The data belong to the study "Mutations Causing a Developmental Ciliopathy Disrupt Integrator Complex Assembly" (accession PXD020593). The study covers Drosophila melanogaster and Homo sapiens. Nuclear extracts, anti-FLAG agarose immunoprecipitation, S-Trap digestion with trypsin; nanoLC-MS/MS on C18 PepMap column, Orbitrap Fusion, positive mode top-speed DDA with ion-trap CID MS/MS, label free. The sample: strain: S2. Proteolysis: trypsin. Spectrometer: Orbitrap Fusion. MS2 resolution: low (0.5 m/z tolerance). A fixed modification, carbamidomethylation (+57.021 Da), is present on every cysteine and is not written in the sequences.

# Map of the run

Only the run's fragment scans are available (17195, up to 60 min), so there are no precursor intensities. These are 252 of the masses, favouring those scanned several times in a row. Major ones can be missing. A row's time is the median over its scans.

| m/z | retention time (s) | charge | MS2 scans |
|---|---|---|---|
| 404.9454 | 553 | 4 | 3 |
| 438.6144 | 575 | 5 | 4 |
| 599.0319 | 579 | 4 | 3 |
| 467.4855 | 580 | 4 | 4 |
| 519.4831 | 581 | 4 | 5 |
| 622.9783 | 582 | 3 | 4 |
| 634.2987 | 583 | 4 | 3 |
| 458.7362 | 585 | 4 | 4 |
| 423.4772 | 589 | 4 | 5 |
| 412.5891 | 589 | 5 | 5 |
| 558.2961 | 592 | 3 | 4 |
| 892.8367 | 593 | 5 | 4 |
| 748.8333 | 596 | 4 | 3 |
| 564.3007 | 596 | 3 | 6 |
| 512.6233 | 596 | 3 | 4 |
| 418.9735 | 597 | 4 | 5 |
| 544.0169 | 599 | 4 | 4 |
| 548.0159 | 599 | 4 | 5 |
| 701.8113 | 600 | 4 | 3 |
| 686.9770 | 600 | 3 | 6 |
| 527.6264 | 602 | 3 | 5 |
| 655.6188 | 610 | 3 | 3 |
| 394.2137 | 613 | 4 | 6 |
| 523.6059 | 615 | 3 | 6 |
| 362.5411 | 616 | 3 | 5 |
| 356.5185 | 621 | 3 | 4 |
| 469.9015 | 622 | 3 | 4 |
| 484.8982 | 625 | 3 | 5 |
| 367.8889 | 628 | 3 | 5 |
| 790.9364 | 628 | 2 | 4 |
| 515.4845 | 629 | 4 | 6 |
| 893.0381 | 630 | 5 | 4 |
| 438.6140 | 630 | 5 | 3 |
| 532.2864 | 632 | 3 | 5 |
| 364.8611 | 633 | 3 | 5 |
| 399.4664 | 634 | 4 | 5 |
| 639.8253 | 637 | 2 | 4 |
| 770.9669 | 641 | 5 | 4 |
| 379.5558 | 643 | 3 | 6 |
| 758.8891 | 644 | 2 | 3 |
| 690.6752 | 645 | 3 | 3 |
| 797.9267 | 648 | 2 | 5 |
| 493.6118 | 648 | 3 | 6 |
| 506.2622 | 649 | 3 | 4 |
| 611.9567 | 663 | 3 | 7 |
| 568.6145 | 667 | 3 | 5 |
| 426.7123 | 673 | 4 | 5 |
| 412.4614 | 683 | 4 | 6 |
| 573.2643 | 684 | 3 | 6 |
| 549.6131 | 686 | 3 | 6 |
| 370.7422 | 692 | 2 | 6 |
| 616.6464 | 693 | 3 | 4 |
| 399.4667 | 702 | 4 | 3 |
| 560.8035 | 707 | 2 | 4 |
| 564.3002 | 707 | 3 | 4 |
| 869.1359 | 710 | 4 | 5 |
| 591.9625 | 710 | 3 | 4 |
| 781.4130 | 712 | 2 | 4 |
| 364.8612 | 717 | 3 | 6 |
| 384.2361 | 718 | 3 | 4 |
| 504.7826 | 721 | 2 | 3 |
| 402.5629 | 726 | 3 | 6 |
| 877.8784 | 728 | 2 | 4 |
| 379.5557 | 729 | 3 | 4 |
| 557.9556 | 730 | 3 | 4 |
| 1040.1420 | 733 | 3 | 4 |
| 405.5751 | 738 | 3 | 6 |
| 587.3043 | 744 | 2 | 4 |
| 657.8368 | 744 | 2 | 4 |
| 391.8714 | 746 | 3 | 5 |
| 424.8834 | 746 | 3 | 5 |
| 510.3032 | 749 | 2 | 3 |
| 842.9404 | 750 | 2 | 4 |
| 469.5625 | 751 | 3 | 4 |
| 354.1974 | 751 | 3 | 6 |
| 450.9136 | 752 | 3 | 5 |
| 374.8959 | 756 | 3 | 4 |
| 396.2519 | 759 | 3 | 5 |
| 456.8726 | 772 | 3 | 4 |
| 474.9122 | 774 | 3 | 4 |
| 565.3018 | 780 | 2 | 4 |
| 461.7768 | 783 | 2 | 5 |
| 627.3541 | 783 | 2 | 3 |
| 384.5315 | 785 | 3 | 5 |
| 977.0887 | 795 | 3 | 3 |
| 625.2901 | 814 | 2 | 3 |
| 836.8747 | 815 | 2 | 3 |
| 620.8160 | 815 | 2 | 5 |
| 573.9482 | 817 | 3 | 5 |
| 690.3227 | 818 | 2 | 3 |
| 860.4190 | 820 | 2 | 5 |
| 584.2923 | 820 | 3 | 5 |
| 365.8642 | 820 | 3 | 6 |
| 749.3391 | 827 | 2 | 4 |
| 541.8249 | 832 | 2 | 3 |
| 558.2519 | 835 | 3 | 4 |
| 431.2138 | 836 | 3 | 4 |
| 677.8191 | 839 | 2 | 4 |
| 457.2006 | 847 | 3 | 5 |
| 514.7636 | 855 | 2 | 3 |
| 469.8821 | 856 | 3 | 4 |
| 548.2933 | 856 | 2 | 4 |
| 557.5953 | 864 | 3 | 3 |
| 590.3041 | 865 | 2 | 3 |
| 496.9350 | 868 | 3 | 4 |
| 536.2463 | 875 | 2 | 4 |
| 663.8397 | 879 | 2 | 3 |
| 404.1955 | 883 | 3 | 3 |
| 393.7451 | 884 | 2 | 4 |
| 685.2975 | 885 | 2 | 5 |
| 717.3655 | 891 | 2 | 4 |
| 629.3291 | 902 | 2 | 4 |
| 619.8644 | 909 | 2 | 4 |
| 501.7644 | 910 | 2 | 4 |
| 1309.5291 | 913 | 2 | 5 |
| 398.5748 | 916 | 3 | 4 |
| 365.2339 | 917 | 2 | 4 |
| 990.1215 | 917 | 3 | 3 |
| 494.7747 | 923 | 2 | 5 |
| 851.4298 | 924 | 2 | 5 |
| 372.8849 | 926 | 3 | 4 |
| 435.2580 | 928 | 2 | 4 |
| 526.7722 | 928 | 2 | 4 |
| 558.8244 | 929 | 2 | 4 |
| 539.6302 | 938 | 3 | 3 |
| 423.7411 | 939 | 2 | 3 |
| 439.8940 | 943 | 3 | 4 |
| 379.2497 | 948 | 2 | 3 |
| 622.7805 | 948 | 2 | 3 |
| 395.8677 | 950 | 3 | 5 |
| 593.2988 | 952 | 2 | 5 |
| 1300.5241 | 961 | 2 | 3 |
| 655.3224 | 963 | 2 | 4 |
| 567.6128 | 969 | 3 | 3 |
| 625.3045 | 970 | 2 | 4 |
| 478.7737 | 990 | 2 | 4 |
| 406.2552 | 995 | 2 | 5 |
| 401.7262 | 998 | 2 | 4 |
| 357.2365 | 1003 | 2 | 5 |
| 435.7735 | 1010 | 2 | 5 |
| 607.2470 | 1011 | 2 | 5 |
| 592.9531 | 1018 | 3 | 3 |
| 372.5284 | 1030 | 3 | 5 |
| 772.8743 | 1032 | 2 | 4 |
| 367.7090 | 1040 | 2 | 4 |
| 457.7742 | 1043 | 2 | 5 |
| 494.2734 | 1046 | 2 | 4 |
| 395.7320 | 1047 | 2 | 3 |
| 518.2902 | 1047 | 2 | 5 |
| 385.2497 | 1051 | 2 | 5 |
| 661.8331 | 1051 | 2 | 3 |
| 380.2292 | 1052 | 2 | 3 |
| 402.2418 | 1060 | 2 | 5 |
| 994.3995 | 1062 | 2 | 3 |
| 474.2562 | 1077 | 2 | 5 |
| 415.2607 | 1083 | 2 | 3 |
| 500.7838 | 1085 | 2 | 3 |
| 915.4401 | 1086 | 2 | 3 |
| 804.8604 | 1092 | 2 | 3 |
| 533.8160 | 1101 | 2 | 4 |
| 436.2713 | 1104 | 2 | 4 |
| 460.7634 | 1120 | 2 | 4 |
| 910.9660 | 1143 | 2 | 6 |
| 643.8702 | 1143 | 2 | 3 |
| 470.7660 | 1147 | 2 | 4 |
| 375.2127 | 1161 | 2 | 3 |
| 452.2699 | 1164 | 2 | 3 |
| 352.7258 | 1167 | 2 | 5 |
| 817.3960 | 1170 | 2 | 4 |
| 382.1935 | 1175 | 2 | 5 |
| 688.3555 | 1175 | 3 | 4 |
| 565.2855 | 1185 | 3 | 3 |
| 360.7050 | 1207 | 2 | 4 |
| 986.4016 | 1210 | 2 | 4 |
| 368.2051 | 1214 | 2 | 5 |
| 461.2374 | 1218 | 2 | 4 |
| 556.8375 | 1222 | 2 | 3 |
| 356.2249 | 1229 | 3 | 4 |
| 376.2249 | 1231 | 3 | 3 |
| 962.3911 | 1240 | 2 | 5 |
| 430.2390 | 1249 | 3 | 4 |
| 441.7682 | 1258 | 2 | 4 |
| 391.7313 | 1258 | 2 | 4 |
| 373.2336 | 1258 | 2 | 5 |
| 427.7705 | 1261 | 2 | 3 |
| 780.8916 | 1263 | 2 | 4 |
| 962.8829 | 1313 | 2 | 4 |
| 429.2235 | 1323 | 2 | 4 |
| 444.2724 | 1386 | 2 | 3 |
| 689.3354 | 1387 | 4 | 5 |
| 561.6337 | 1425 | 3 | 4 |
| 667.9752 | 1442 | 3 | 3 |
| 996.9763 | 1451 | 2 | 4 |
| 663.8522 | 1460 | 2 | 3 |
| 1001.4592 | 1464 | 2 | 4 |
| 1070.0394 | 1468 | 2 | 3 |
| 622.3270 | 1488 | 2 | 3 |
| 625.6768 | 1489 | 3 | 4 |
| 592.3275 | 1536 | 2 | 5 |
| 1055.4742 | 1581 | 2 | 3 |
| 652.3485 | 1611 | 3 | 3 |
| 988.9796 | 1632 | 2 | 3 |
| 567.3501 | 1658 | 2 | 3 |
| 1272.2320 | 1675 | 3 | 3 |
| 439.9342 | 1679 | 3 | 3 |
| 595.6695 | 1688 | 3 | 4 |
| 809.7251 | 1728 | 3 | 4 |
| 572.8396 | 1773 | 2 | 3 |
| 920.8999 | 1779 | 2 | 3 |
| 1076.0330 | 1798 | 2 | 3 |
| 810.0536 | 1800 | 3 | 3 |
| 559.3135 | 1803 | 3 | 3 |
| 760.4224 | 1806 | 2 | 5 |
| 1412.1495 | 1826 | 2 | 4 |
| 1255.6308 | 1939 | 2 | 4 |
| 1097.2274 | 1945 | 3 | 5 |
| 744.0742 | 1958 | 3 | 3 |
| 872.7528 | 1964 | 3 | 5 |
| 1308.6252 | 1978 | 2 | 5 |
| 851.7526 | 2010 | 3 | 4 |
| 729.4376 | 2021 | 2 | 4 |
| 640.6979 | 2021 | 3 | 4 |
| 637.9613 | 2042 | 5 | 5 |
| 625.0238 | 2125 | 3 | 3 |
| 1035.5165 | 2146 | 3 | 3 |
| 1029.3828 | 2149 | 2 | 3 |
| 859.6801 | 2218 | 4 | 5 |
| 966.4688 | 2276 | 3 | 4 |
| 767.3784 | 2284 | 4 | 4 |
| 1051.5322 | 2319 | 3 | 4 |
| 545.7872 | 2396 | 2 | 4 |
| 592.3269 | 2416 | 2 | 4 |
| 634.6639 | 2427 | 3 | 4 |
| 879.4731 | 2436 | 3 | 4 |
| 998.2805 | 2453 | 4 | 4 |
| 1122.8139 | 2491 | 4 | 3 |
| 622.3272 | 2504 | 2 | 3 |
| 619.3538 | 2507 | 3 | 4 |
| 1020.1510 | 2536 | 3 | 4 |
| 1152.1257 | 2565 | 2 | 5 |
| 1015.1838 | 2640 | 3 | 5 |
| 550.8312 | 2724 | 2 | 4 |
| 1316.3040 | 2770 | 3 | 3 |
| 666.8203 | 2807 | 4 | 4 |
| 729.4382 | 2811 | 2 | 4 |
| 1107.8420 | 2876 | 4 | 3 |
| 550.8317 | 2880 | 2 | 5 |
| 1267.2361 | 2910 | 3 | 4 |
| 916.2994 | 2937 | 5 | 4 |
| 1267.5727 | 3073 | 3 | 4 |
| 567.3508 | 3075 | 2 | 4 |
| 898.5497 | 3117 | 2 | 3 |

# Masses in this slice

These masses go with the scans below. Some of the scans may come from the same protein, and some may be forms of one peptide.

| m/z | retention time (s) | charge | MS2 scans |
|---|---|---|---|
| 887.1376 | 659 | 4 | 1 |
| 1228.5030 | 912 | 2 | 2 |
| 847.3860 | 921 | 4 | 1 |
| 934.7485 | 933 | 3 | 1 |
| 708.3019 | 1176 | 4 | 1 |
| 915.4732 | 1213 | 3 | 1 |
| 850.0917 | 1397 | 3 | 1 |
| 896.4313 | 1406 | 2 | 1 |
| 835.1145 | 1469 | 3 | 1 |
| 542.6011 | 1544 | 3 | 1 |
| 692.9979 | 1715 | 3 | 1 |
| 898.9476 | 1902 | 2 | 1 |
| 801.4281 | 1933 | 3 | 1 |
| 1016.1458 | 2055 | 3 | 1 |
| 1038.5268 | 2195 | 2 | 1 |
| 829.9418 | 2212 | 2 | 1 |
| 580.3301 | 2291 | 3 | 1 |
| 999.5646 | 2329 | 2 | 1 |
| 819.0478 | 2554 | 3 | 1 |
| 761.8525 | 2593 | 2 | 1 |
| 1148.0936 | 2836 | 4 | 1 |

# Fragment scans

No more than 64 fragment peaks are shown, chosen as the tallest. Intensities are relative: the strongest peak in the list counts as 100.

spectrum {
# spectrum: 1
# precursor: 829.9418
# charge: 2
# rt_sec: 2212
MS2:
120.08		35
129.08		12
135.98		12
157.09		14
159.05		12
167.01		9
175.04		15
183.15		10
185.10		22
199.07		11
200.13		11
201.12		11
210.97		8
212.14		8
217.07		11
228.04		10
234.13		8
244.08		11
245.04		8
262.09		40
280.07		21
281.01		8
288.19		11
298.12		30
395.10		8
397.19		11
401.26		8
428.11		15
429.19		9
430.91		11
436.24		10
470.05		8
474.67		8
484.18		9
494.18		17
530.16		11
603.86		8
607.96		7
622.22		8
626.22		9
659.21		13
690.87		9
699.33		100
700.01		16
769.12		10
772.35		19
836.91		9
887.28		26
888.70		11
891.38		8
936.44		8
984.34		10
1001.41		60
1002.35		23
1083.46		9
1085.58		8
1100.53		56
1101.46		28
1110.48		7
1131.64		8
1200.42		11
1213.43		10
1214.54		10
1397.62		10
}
Fragment annotation:
y1+ +R	175.04
y2+ +L	288.19
y3+ +I	401.26
y4+ +E	530.16
y5+ +E	659.21
y6+ +L	772.35
y8+ +ND	1001.41
y9+ +V	1100.53
y12+ +PSI	1397.62
y12++	699.33
b2+ +FN	262.09
b8+	887.28
y1-H2O+	157.09
y9-NH3+	1083.46
b2-H2O+	244.08
b4-H2O+	428.11
a2+	234.13
y8+ iso1	1002.35
y9+ iso1	1101.46
Candidate peptides:
- FNPSIVNDLEEILR	0.99
From: LD24322p (anon-WO0118547.245, Q29R10)

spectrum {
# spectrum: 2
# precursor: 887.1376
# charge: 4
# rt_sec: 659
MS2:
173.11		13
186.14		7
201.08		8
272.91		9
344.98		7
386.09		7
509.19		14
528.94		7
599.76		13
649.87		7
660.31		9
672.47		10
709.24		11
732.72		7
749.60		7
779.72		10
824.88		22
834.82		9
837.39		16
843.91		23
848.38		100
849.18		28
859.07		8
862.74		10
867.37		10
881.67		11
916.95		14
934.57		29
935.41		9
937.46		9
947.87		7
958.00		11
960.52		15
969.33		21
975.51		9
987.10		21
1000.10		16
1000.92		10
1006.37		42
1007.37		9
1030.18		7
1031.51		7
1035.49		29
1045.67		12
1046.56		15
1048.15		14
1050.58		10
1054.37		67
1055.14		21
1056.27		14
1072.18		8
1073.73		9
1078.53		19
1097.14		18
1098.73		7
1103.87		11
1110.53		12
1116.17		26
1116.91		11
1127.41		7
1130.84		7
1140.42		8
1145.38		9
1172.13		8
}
Fragment annotation:
y10+	1073.73
y19++	916.95
y20++ +S	960.52
y23++ +N[Deamidated]GN	1103.87
y30+++	934.57
y33+++ +GSA	1006.37
y35+++ +GS	1054.37
y37+++ +GA	1097.14
b2+ +LS	201.08
b21-H2O++	848.38
a2+	173.11
Candidate peptides:
- LSGGAGSGSAGSGHEGAN[Deamidated]GNSGGAGSNTTNSGGESPRPMR	0.40
- LSGGAGSGSAGSGHEGANGNSGGAGSNTTN[Deamidated]SGGESPRPMR	0.15
- LSGGAGSGSAGSGHEGANGN[Deamidated]SGGAGSNTTNSGGESPRPMR	0.15
- LSGGAGSGSAGSGHEGANGNSGGAGSN[Deamidated]TTNSGGESPRPMR	0.10
- anything else	0.20
From: Protein enabled (ena, Q8T4F7)

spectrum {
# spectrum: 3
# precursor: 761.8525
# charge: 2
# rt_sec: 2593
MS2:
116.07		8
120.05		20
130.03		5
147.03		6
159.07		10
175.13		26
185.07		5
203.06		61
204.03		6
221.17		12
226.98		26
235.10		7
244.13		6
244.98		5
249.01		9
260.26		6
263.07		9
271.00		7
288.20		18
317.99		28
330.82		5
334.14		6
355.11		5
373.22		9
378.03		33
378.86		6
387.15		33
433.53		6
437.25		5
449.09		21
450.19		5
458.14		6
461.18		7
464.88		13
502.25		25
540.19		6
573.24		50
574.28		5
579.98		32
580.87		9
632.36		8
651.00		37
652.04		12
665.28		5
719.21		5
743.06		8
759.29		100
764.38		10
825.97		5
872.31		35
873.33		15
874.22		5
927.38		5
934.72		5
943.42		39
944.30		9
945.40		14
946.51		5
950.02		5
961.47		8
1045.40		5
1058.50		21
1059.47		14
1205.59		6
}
Fragment annotation:
y1+ +R	175.13
y2+ +L	288.20
y3+ +V	387.15
y4+ +D	502.25
y5+ +A	573.24
y6+ +W	759.29
y7+ +L	872.31
y8+ +A	943.42
y9+ +D	1058.50
y10+ +F	1205.59
b1+ +[Acetyl]-C	203.06
b2+ +D	317.99
b3+ +F	464.88
b4+ +D	579.98
b5+ +A	651.00
b6+ +L	764.38
y2-NH3+	271.00
immonium F	120.05
immonium W	159.07
y5+ iso1	574.28
b4+ iso1	580.87
b5+ iso1	652.04
y7+ iso1	873.33
y8+ iso1	944.30
y9+ iso1	1059.47
Candidate peptides:
- [Acetyl]-CDFDALWADVLR	0.99
From: Anaphase-promoting complex subunit 2 (mr, Q9W1E5)

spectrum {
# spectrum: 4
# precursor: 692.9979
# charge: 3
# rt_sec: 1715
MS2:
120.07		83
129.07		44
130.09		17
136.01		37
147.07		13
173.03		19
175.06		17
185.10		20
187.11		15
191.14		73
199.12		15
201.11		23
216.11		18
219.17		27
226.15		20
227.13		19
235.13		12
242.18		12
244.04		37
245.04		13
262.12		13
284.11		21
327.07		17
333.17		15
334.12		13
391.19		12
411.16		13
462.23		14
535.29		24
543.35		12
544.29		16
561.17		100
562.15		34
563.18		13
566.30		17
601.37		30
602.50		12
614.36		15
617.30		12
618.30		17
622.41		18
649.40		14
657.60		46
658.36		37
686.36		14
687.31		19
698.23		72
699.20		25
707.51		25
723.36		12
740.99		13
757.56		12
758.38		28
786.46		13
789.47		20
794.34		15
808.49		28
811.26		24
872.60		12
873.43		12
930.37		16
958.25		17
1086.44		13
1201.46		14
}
Fragment annotation:
y1+ +R	175.06
y4+ +PCE	561.17
y5+ +H	698.23
y6+ +I	811.26
y7+ +F	958.25
y8+ +Q	1086.44
y9+ +D	1201.46
y9++	601.37
y10++ +I	657.60
y11++ +V	707.51
y13++ +TT	808.49
y15++ +NE	930.37
b2+ +AF	219.17
b3+ +N	333.17
b4+ +E	462.23
y6-NH3+	794.34
b2-H2O+	201.11
a2+	191.14
precursor-H2O+++	687.31
immonium F	120.07
y4+ iso1	562.15
y5+ iso1	699.20
Candidate peptides:
- AFNETTVIDQFIHPCER	0.99
From: Gamma-tubulin complex component 4 homolog (Grip75, Q9VKU7)

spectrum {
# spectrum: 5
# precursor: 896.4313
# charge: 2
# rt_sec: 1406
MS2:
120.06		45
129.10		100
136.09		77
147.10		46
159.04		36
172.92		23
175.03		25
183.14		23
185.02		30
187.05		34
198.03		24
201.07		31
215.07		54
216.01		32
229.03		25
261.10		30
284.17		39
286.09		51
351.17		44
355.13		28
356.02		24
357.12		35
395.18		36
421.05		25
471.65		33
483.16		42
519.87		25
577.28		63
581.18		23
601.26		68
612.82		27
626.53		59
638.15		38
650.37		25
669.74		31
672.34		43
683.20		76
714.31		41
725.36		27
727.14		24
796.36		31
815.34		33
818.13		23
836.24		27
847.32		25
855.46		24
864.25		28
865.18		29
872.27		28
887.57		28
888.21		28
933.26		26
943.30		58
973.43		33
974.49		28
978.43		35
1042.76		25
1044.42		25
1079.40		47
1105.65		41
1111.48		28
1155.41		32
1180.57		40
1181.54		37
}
Fragment annotation:
y1+ +K	147.10
y2+ +H	284.17
y3+ +A	355.13
y5+ +GA	483.16
y7+ +EL	725.36
y9+ +TF	973.43
y10+ +A	1044.42
b2+ +VD	215.07
b3+ +A	286.09
y1-H2O+	129.10
y8-NH3+	855.46
b2-NH3+	198.03
b6-H2O+	601.26
a2+	187.05
precursor-H2O++	887.57
immonium F	120.06
Candidate peptides:
- VDAFGEEATFELGAAHK	0.99
From: Nucleolar protein 58 (nop5, Q9VM69)

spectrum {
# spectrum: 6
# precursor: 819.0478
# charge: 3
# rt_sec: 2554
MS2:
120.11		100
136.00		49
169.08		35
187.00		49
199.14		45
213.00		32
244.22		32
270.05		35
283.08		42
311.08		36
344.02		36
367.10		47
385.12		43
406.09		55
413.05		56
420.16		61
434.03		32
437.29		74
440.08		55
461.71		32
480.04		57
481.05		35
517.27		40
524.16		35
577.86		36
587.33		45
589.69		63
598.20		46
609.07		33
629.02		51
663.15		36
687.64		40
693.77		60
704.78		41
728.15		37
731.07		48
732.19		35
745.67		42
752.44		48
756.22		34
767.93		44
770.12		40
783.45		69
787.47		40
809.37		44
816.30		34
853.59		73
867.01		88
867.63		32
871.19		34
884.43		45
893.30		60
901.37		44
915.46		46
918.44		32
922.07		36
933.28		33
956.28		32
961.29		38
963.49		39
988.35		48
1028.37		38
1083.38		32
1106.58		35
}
Fragment annotation: none made
Candidate peptides: no reliable match

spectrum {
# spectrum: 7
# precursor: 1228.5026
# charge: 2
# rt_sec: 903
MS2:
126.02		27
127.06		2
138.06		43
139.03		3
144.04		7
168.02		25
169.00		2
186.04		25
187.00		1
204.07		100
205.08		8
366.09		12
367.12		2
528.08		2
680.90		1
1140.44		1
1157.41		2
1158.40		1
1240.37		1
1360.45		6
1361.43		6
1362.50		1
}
Fragment annotation: none made
Candidate peptides: not identified

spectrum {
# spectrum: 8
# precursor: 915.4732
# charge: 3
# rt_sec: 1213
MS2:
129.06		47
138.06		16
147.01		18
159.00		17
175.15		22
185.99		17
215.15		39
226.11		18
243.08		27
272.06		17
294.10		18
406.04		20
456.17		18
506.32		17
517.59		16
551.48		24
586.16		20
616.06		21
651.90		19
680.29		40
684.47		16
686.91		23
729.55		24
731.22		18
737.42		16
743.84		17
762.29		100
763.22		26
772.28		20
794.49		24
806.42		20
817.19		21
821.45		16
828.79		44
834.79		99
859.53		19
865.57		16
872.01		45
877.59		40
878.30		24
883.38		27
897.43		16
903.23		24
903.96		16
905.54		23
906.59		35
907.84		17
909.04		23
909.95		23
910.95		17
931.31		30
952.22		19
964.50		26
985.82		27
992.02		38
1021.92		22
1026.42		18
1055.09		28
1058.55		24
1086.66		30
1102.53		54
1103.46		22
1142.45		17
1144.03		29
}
Fragment annotation:
y1+ +R	175.15
y6+	762.29
y7+ +D	877.59
y9+ +PK	1102.53
y10++ +K	616.06
y11++ +E	680.29
y13++ +LD	794.49
y15++ +KV	907.84
y16++ +L	964.50
y17++ +D	1021.92
y18++ +E	1086.66
y19++ +D	1144.03
y22+++ +GGT	834.79
b2+ +LE	243.08
b8+	817.19
b10+ +LK	1058.55
b18++	992.02
a2+	215.15
a3+	272.06
y6+ iso1	763.22
y9+ iso1	1103.46
Candidate peptides:
- LEGGTDEDLKVLDEKPKDPVVYER	0.99
From: Serrate RNA effector molecule homolog (Ars2, Q9V9K7)

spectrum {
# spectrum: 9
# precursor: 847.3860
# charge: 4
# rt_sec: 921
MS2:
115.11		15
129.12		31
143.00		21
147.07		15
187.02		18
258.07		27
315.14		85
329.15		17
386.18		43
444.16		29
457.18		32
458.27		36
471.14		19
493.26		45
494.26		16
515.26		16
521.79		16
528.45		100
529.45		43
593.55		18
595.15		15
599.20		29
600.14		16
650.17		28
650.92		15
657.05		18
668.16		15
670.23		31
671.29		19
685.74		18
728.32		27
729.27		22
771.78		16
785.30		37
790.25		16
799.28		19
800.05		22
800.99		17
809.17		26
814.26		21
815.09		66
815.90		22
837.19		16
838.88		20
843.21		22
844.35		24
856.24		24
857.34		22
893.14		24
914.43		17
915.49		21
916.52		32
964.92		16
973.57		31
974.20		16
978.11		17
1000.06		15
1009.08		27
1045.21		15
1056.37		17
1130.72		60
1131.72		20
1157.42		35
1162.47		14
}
Fragment annotation:
y1+ +K	147.07
y3+ +PA	315.14
y4+ +A	386.18
y5+ +A	457.18
y6+ +A	528.45
y7+ +A	599.20
y8+ +A	670.23
y9+ +D	785.30
y10+ +A	856.24
y12++ +DA	521.79
y21++	973.57
y22++ +A	1009.08
y25++ +GDA	1130.72
b2+ +AA	143.00
b5+ +AED	458.27
b7+ +KA	657.05
b7++	329.15
b8+ +A	728.32
b9+ +A	799.28
b11++ +AD	493.26
b12+ +A	1056.37
b15++ +AGD	650.17
b16++ +A	685.74
y1-H2O+	129.12
a2+	115.11
y6+ iso1	529.45
Candidate peptides:
- AAAEDKAAAADAAGDAADNGTSKDGEDAADAAAAAPAK	0.99
From: Bacchus (Bacc, Q9VQF7)

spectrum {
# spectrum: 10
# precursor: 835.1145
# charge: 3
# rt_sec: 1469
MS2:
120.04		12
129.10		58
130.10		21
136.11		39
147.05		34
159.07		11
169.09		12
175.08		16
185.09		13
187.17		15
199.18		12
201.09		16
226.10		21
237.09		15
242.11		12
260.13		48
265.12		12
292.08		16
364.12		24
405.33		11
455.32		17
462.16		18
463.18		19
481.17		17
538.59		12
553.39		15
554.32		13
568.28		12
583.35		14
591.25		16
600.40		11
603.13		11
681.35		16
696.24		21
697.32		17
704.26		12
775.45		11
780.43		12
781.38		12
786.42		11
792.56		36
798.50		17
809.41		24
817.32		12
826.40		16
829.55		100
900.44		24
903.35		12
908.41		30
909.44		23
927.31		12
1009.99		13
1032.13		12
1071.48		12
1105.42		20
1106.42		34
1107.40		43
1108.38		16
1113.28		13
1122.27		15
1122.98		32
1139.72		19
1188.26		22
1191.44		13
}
Fragment annotation:
y1+ +K	147.05
y2+ +L	260.13
y4+ +SD	462.16
y5+ +E	591.25
y6+ +I	704.26
y8++ +KE	481.17
y10+ +DD	1191.44
y13++ +YQL	798.50
y20++	1139.72
y21++ +P	1188.26
y21+++	792.56
b2+ +KP	226.10
b6+	583.35
b6++	292.08
b7+ +L	696.24
b8+ +L	809.41
b8++	405.33
b9+ +V	908.41
b10+ +Y	1071.48
b11++ +Q	600.40
b16++	900.44
b20++	1122.98
y1-H2O+	129.10
y2-H2O+	242.11
a8+	781.38
immonium Y	136.11
Candidate peptides:
- KPATGQLLVYQLDDKEIESDLK	0.99
From: RE74901p (CG14220, Q8MS11)

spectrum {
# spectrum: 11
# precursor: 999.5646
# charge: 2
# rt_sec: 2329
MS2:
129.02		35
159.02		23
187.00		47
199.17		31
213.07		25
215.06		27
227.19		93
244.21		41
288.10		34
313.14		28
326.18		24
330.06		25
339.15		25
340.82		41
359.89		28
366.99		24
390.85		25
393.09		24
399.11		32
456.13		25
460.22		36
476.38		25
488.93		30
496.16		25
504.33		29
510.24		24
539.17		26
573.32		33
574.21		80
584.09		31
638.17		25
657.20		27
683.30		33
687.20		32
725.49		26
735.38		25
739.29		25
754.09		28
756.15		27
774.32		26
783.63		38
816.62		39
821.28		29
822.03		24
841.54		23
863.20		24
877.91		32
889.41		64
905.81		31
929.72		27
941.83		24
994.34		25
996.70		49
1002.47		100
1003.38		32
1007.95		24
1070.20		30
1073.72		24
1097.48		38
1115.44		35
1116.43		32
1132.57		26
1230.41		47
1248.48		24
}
Fragment annotation:
y2+ +LR	288.10
y4+ +TA	460.22
y5+ +N	574.21
y6+ +L	687.20
y7+ +S	774.32
y8+ +D	889.41
y9+ +L	1002.47
y10+ +L	1115.44
b2+ +LL	227.19
b3+ +V	326.18
b6-H2O+	638.17
a2+	199.17
y9+ iso1	1003.38
Candidate peptides:
- LLVDQSLNLLDSLNTALR	0.99
From: Uncharacterized protein, isoform G (Dmel\CG10543, A0A6M3Q7L9)

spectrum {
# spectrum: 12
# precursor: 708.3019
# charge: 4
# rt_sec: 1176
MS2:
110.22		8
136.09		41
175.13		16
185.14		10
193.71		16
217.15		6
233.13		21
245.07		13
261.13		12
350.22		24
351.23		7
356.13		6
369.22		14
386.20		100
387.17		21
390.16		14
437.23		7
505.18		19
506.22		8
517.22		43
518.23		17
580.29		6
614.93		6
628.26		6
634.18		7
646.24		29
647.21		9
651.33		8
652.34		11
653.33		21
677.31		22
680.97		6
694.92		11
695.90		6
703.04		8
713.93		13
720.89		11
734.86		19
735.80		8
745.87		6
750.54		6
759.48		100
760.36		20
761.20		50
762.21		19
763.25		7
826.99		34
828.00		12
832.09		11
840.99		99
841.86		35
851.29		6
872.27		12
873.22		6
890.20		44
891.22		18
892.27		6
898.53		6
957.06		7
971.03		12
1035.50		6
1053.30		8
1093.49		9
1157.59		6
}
Fragment annotation:
y1+ +R	175.13
y3+ +PN	386.20
y3++	193.71
y4+ +M	517.22
y5+ +E	646.24
y6+ +D	761.20
y7+ +E	890.20
y8+ +Y	1053.30
b3+ +IVH	350.22
b4+ +S	437.23
b6+ +VD	651.33
b10++	614.93
b11++ +C	694.92
b12++ +E	759.48
b13++ +Y	840.99
b15++ +PY	971.03
b18++ +EDE	1157.59
y3-NH3+	369.22
y5-H2O+	628.26
y7-H2O+	872.27
a2+	185.14
immonium Y	136.09
b3+ iso1	351.23
y3+ iso1	387.17
y5+ iso1	647.21
y6+ iso1	762.21
y7-H2O+ iso1	873.22
y7+ iso1	891.22
Candidate peptides:
- IVHSVDYYNHCEYPYEDEMPNR	0.99
From: Serrate RNA effector molecule homolog (Ars2, Q9V9K7)

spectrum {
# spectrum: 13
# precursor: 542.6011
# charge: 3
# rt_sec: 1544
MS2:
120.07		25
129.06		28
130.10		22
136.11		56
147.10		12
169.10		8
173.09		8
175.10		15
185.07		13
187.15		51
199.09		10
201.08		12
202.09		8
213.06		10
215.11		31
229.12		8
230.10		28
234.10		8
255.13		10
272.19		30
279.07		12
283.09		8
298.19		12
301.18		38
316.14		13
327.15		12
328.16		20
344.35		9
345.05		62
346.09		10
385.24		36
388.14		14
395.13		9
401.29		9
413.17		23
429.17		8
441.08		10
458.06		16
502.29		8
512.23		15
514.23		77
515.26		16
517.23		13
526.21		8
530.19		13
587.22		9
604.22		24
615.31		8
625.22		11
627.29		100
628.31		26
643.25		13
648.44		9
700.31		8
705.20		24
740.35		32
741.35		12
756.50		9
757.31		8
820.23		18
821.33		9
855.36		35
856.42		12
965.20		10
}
Fragment annotation:
y1+ +K	147.10
y3+ +PG	301.18
y4+ +S	388.14
y5+ +E	517.23
y6+ +S	604.22
y7+ +T	705.20
y8+ +D	820.23
b2+ +TL	215.11
b3+ +L	328.16
b5+ +SD	530.19
b6+ +I	643.25
b14++	740.35
y1-H2O+	129.06
y3-H2O+	283.09
y6-NH3+	587.22
a2+	187.15
a5+	502.29
a6+	615.31
b5-H2O+ or b9++	512.23
immonium Y	136.11
y8+ iso1	821.33
Candidate peptides:
- TLLSDIYDTSESPGK	0.99
From: ATP-dependent RNA helicase p62 (Rm62, P19109)

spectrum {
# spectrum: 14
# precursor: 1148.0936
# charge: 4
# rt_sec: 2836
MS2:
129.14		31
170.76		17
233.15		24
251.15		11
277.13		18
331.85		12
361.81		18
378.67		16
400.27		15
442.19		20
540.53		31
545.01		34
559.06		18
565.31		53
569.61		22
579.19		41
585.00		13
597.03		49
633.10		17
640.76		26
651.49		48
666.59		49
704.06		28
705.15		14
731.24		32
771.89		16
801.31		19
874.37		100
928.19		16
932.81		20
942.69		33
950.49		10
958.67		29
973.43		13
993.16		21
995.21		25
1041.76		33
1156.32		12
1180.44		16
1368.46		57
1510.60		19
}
Fragment annotation: none made
Candidate peptides: unknown

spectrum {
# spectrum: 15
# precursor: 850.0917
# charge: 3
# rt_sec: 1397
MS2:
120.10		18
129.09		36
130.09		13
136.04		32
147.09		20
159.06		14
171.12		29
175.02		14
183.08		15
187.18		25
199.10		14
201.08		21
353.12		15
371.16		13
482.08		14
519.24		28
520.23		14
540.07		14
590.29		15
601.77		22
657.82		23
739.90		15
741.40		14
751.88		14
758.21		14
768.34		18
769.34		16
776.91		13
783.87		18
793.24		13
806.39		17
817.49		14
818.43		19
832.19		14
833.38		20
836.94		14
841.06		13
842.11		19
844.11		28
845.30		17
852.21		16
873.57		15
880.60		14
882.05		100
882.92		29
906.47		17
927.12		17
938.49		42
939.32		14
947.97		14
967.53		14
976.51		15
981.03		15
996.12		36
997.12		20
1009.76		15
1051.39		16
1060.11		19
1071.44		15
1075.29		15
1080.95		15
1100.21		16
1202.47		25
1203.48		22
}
Fragment annotation:
y1+ +K	147.09
y4+ +PFK	519.24
y5+ +A	590.29
y7+ +NL	817.49
y9+ +FS	1051.39
y14++	833.38
y15++ +P	882.05
y16++ +L	938.49
y17++ +D	996.12
y18++ +Q	1060.11
y22+++	793.24
y1-H2O+	129.09
b8-H2O+	540.07
precursor-H2O+++	844.11
immonium F	120.10
Candidate peptides:
- GGGGGGSQDLPM[Oxidation]RPVDFSNLAPFKK	0.90
From: ATP-dependent RNA helicase p62 (Rm62, P19109)

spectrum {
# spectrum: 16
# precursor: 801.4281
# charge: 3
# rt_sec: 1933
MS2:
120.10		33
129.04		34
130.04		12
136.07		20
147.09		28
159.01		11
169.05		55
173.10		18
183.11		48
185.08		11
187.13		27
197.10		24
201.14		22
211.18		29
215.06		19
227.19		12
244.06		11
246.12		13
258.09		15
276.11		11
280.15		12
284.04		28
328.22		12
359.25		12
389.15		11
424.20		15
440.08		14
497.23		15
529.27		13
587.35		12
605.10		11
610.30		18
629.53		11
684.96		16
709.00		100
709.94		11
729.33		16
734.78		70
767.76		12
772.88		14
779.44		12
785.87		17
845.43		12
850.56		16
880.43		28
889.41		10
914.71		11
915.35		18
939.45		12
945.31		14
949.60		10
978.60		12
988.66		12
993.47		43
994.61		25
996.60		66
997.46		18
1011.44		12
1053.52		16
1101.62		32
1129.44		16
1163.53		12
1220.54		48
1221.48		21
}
Fragment annotation:
y1+ +K	147.09
y2+ +V	246.12
y3+ +I	359.25
y5+ +VA	529.27
y10+	1129.44
y11++ +K	629.53
y14++ +LAE	785.87
y15++ +E	850.56
y16++ +E	915.35
y17++ +Y	996.60
y18++ +I	1053.52
y19++ +P	1101.62
y19+++	734.78
b2+ +LS	201.14
b8+	945.31
b15++	880.43
y1-H2O+	129.04
b2-H2O+	183.11
b3-H2O+	280.15
a2+	173.10
b12-H2O++ or y12-H2O++	684.96
immonium Y	136.07
Candidate peptides:
- LSPIYEELAEKLQDEDVAIVK	0.99
From: Protein disulfide-isomerase (ERp60, Q3YMU0)

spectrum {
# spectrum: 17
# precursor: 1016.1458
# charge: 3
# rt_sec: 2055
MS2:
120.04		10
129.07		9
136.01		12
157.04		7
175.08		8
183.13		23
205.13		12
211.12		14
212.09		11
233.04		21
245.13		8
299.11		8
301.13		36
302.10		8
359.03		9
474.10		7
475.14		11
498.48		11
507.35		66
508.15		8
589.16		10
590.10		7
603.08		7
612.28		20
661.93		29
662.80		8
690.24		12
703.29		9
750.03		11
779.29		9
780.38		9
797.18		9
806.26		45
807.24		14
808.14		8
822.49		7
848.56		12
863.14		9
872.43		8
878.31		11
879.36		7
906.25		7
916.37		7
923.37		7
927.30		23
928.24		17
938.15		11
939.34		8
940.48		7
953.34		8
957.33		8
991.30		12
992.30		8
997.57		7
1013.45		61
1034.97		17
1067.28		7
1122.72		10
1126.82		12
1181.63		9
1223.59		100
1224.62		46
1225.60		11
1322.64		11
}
Fragment annotation:
y1+ +R	175.08
y5+	589.16
y6+ +N	703.29
y8+ +NV	916.37
y9+ +P	1013.45
y9++	507.35
y11+ +PL	1223.59
y11++	612.28
y12+ +V	1322.64
y12++	661.93
b2+ +TM	233.04
b4+ +LE	475.14
b8+	938.15
b9+ +E	1067.28
b14++	806.26
b15++ +I	863.14
y1-H2O+	157.04
b14-H2O++	797.18
b8+ iso1	939.34
y11+ iso1	1224.62
Candidate peptides:
- TMLEDCGMEDDENAIVPLPNVNSTILR	0.99
From: GEO01111p1 (SkpA, O77430)

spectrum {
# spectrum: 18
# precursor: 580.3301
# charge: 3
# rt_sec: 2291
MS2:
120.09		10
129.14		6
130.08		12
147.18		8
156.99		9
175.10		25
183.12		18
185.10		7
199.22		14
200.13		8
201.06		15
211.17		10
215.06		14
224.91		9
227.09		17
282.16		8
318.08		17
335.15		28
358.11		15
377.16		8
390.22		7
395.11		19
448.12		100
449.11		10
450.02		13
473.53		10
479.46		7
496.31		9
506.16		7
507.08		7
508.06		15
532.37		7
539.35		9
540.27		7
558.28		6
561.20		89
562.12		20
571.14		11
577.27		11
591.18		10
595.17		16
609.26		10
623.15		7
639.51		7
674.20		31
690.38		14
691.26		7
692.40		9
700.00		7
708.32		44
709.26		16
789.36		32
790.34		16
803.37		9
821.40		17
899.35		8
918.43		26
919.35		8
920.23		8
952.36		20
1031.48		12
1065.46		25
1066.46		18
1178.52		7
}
Fragment annotation:
y1+ +R	175.10
y2+ +C	335.15
y3+ +I	448.12
y4+ +I	561.20
y5+ +L	674.20
y6+ +D	789.36
y7+ +E	918.43
y8+ +L	1031.48
b2+ +IP	211.17
b4+ +PS	395.11
b6+ +IT	609.26
b7+ +V	708.32
b8+ +L	821.40
b10+ +ED	1065.46
b11+ +L	1178.52
y1-H2O+	156.99
y8-H2O++	507.08
b4-H2O+	377.16
b6-H2O+	591.18
b8-H2O+	803.37
a2+	183.12
y3+ iso1	449.11
y4+ iso1	562.12
b7+ iso1	709.26
y6+ iso1	790.34
y7+ iso1	919.35
b10+ iso1	1066.46
Candidate peptides:
- IPPSITVLEDLIICR	0.99
From: Myb-binding protein 1A (Mybbp1A, Q9W5E4)

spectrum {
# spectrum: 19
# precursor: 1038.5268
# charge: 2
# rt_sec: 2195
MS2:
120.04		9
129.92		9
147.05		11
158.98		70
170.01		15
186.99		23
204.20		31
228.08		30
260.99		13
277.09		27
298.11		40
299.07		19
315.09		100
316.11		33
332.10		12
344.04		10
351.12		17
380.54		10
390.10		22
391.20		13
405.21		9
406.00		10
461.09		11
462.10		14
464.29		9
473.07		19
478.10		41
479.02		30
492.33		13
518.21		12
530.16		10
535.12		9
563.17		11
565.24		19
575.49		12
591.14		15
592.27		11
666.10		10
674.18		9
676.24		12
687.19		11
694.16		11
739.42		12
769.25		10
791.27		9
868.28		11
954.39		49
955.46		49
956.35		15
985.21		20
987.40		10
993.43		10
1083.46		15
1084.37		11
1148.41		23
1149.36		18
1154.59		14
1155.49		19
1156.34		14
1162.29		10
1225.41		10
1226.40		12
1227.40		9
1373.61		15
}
Fragment annotation:
y1+ +K	147.05
y3+ +GF	351.12
y4+ +I	464.29
y5+ +T	565.24
y6+ +E	694.16
y8+ +PY	954.39
y9+ +E	1083.46
y10+ +A	1154.59
y11+ +A	1225.41
b2+ +WQ	315.09
b3+ +Y	478.10
b4+ +L	591.14
b8+	993.43
y2-NH3+	277.09
b2-NH3+	298.11
b3-NH3+	461.09
b5-NH3+	687.19
a4+	563.17
y6-H2O+ or a5+	676.24
immonium F	120.04
y9+ iso1	1084.37
Candidate peptides:
- WQYLLFAAEPYETIGFK	0.99
From: Splicing factor 3A subunit 2 (Sf3a2, Q9VU15)

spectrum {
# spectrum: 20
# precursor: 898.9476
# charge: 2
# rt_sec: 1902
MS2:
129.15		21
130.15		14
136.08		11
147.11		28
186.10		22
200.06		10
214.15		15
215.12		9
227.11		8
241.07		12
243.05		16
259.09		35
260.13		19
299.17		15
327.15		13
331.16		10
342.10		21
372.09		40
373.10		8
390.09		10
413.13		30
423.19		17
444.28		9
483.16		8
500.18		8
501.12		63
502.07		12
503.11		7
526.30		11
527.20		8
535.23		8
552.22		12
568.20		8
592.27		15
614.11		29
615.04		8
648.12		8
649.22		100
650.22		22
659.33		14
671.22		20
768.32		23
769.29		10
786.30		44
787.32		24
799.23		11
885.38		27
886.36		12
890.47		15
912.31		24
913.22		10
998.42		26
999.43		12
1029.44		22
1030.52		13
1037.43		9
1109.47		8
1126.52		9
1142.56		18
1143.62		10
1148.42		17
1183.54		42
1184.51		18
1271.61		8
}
Fragment annotation:
y1+ +K	147.11
y2+ +L	260.13
y3+ +Y	423.19
y4+ +E	552.22
y5+ +P	649.22
y6+ +H	786.30
y7+ +V	885.38
y8+ +L	998.42
y8++	500.18
y9+ +Q	1126.52
y10+ +G	1183.54
y10++	592.27
b3+ +[Gln->pyro-Glu]-QME	372.09
b4+ +E	501.12
b5+ +L	614.11
b6+ +G	671.22
b7+ +Q	799.23
b8+ +L	912.31
b10+ +VH	1148.42
y4-NH3+	535.23
y6-H2O+	768.32
y9-NH3+	1109.47
b2+ or y2-NH3+	243.05
immonium Y	136.08
b3+ iso1	373.10
b4+ iso1	502.07
b5+ iso1	615.04
y5+ iso1	650.22
y6+ iso1	787.32
y7+ iso1	886.36
b8+ iso1	913.22
y8+ iso1	999.43
y10+ iso1	1184.51
Candidate peptides:
- [Gln->pyro-Glu]-QMEELGQLVHPEYLK	0.99
From: RE74901p (CG14220, Q8MS11)

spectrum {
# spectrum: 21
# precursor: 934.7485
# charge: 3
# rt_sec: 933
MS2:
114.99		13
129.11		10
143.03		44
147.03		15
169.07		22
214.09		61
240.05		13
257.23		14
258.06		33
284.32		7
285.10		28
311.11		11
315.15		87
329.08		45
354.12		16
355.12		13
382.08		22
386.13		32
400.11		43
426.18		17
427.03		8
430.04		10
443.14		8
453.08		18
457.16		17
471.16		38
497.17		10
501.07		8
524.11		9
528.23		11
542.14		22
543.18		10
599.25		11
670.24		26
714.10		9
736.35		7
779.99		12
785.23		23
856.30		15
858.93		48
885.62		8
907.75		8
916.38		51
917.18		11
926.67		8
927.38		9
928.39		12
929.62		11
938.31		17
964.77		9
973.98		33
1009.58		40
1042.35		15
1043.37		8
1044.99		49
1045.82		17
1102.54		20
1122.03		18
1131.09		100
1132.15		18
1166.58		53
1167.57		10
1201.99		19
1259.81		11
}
Compared with scan 9, the neutral mass is about 584.29 Da lighter. The peaks in common include that scan's b2+, y1+, y3+, y4+, y5+, y6+, y8+ and y25++.
Fragment annotation:
y1+ +K	147.03
y3+ +PA	315.15
y4+ +A	386.13
y5+ +A	457.16
y6+ +A	528.23
y8+ +AA	670.24
y11+ +AAD	927.38
y12+ +D	1042.35
y16++	736.35
y17++ +S	779.99
y19++ +GT	858.93
y20++ +N[Deamidated]	916.38
y23++ +AAD	1044.99
y25++ +GD	1131.09
y26++ +A	1166.58
y27++ +A	1201.99
y28++ +D	1259.81
b2+ +AA	143.03
b3+ +A	214.09
b4+ +A	285.10
b5+ +D	400.11
b6+ +A	471.16
b7+ +A	542.14
b9+ +GD	714.10
b10+ +A	785.23
b21++	938.31
y1-H2O+	129.11
y25-H2O++	1122.03
b5-H2O+	382.08
b6-H2O+	453.08
b7-H2O+	524.11
a2+	114.99
a6+	443.14
y7+ or b8+	599.25
b11+ or y10+	856.30
y21++ or b22++	973.98
y22++ or b23++	1009.58
y24++ or b25++	1102.54
b7+ iso1	543.18
y12+ iso1	1043.37
Candidate peptides:
- AAAADAAGDAADN[Deamidated]GTSKDGEDAADAAAAAPAK	0.95
From: Bacchus (Bacc, Q9VQF7)

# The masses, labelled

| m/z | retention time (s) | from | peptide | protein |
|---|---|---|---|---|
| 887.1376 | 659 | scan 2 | LSGGAGSGSAGSGHEGAN[Deamidated]GNSGGAGSNTTNSGGESPRPMR (site uncertain) | ena |
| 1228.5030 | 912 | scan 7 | unknown | - |
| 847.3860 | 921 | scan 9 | AAAEDKAAAADAAGDAADNGTSKDGEDAADAAAAAPAK | Bacc |
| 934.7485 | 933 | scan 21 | AAAADAAGDAADN[Deamidated]GTSKDGEDAADAAAAAPAK | Bacc |
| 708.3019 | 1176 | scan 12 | IVHSVDYYNHCEYPYEDEMPNR | Ars2 |
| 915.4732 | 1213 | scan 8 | LEGGTDEDLKVLDEKPKDPVVYER | Ars2 |
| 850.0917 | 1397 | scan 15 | GGGGGGSQDLPM[Oxidation]RPVDFSNLAPFKK | Rm62 |
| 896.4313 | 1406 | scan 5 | VDAFGEEATFELGAAHK | nop5 |
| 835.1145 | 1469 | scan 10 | KPATGQLLVYQLDDKEIESDLK | RE74901p (Q8MS11) |
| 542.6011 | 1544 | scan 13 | TLLSDIYDTSESPGK | Rm62 |
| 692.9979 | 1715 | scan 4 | AFNETTVIDQFIHPCER | Grip75 |
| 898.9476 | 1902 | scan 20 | [Gln->pyro-Glu]-QMEELGQLVHPEYLK | RE74901p (Q8MS11) |
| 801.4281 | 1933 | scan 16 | LSPIYEELAEKLQDEDVAIVK | ERp60 |
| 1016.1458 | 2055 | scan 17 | TMLEDCGMEDDENAIVPLPNVNSTILR | SkpA |
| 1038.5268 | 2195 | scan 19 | WQYLLFAAEPYETIGFK | Sf3a2 |
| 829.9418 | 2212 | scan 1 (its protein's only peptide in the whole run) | FNPSIVNDLEEILR | LD24322p (Q29R10) (rests on one peptide) |
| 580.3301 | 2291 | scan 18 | IPPSITVLEDLIICR | Mybbp1A |
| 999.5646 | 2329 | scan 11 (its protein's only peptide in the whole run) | LLVDQSLNLLDSLNTALR | Uncharacterized protein, isoform G (A0A6M3Q7L9) (rests on one peptide) |
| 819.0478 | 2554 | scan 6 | unknown | - |
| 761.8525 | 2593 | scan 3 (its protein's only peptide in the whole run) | [Acetyl]-CDFDALWADVLR | Anaphase-promoting complex subunit 2 (Q9W1E5) (rests on one peptide) |
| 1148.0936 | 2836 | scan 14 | unknown | - |

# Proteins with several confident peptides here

- Scans 8 and 12: 2 peptides of Serrate RNA effector molecule homolog (Ars2, Q9V9K7). These scans cover residues 263-286 and 718-739 of its 943 residues.
- Scans 9 and 21: 2 peptides of Bacchus (Bacc, Q9VQF7). These scans cover residues 34-71 of its 152 residues.
- Scans 10 and 20: 2 peptides of RE74901p (CG14220, Q8MS11). These scans cover residues 75-89 and 193-214 of its 327 residues.
- Scans 13 and 15: 2 peptides of ATP-dependent RNA helicase p62 (Rm62, P19109). These scans cover residues 220-244 and 518-532 of its 719 residues.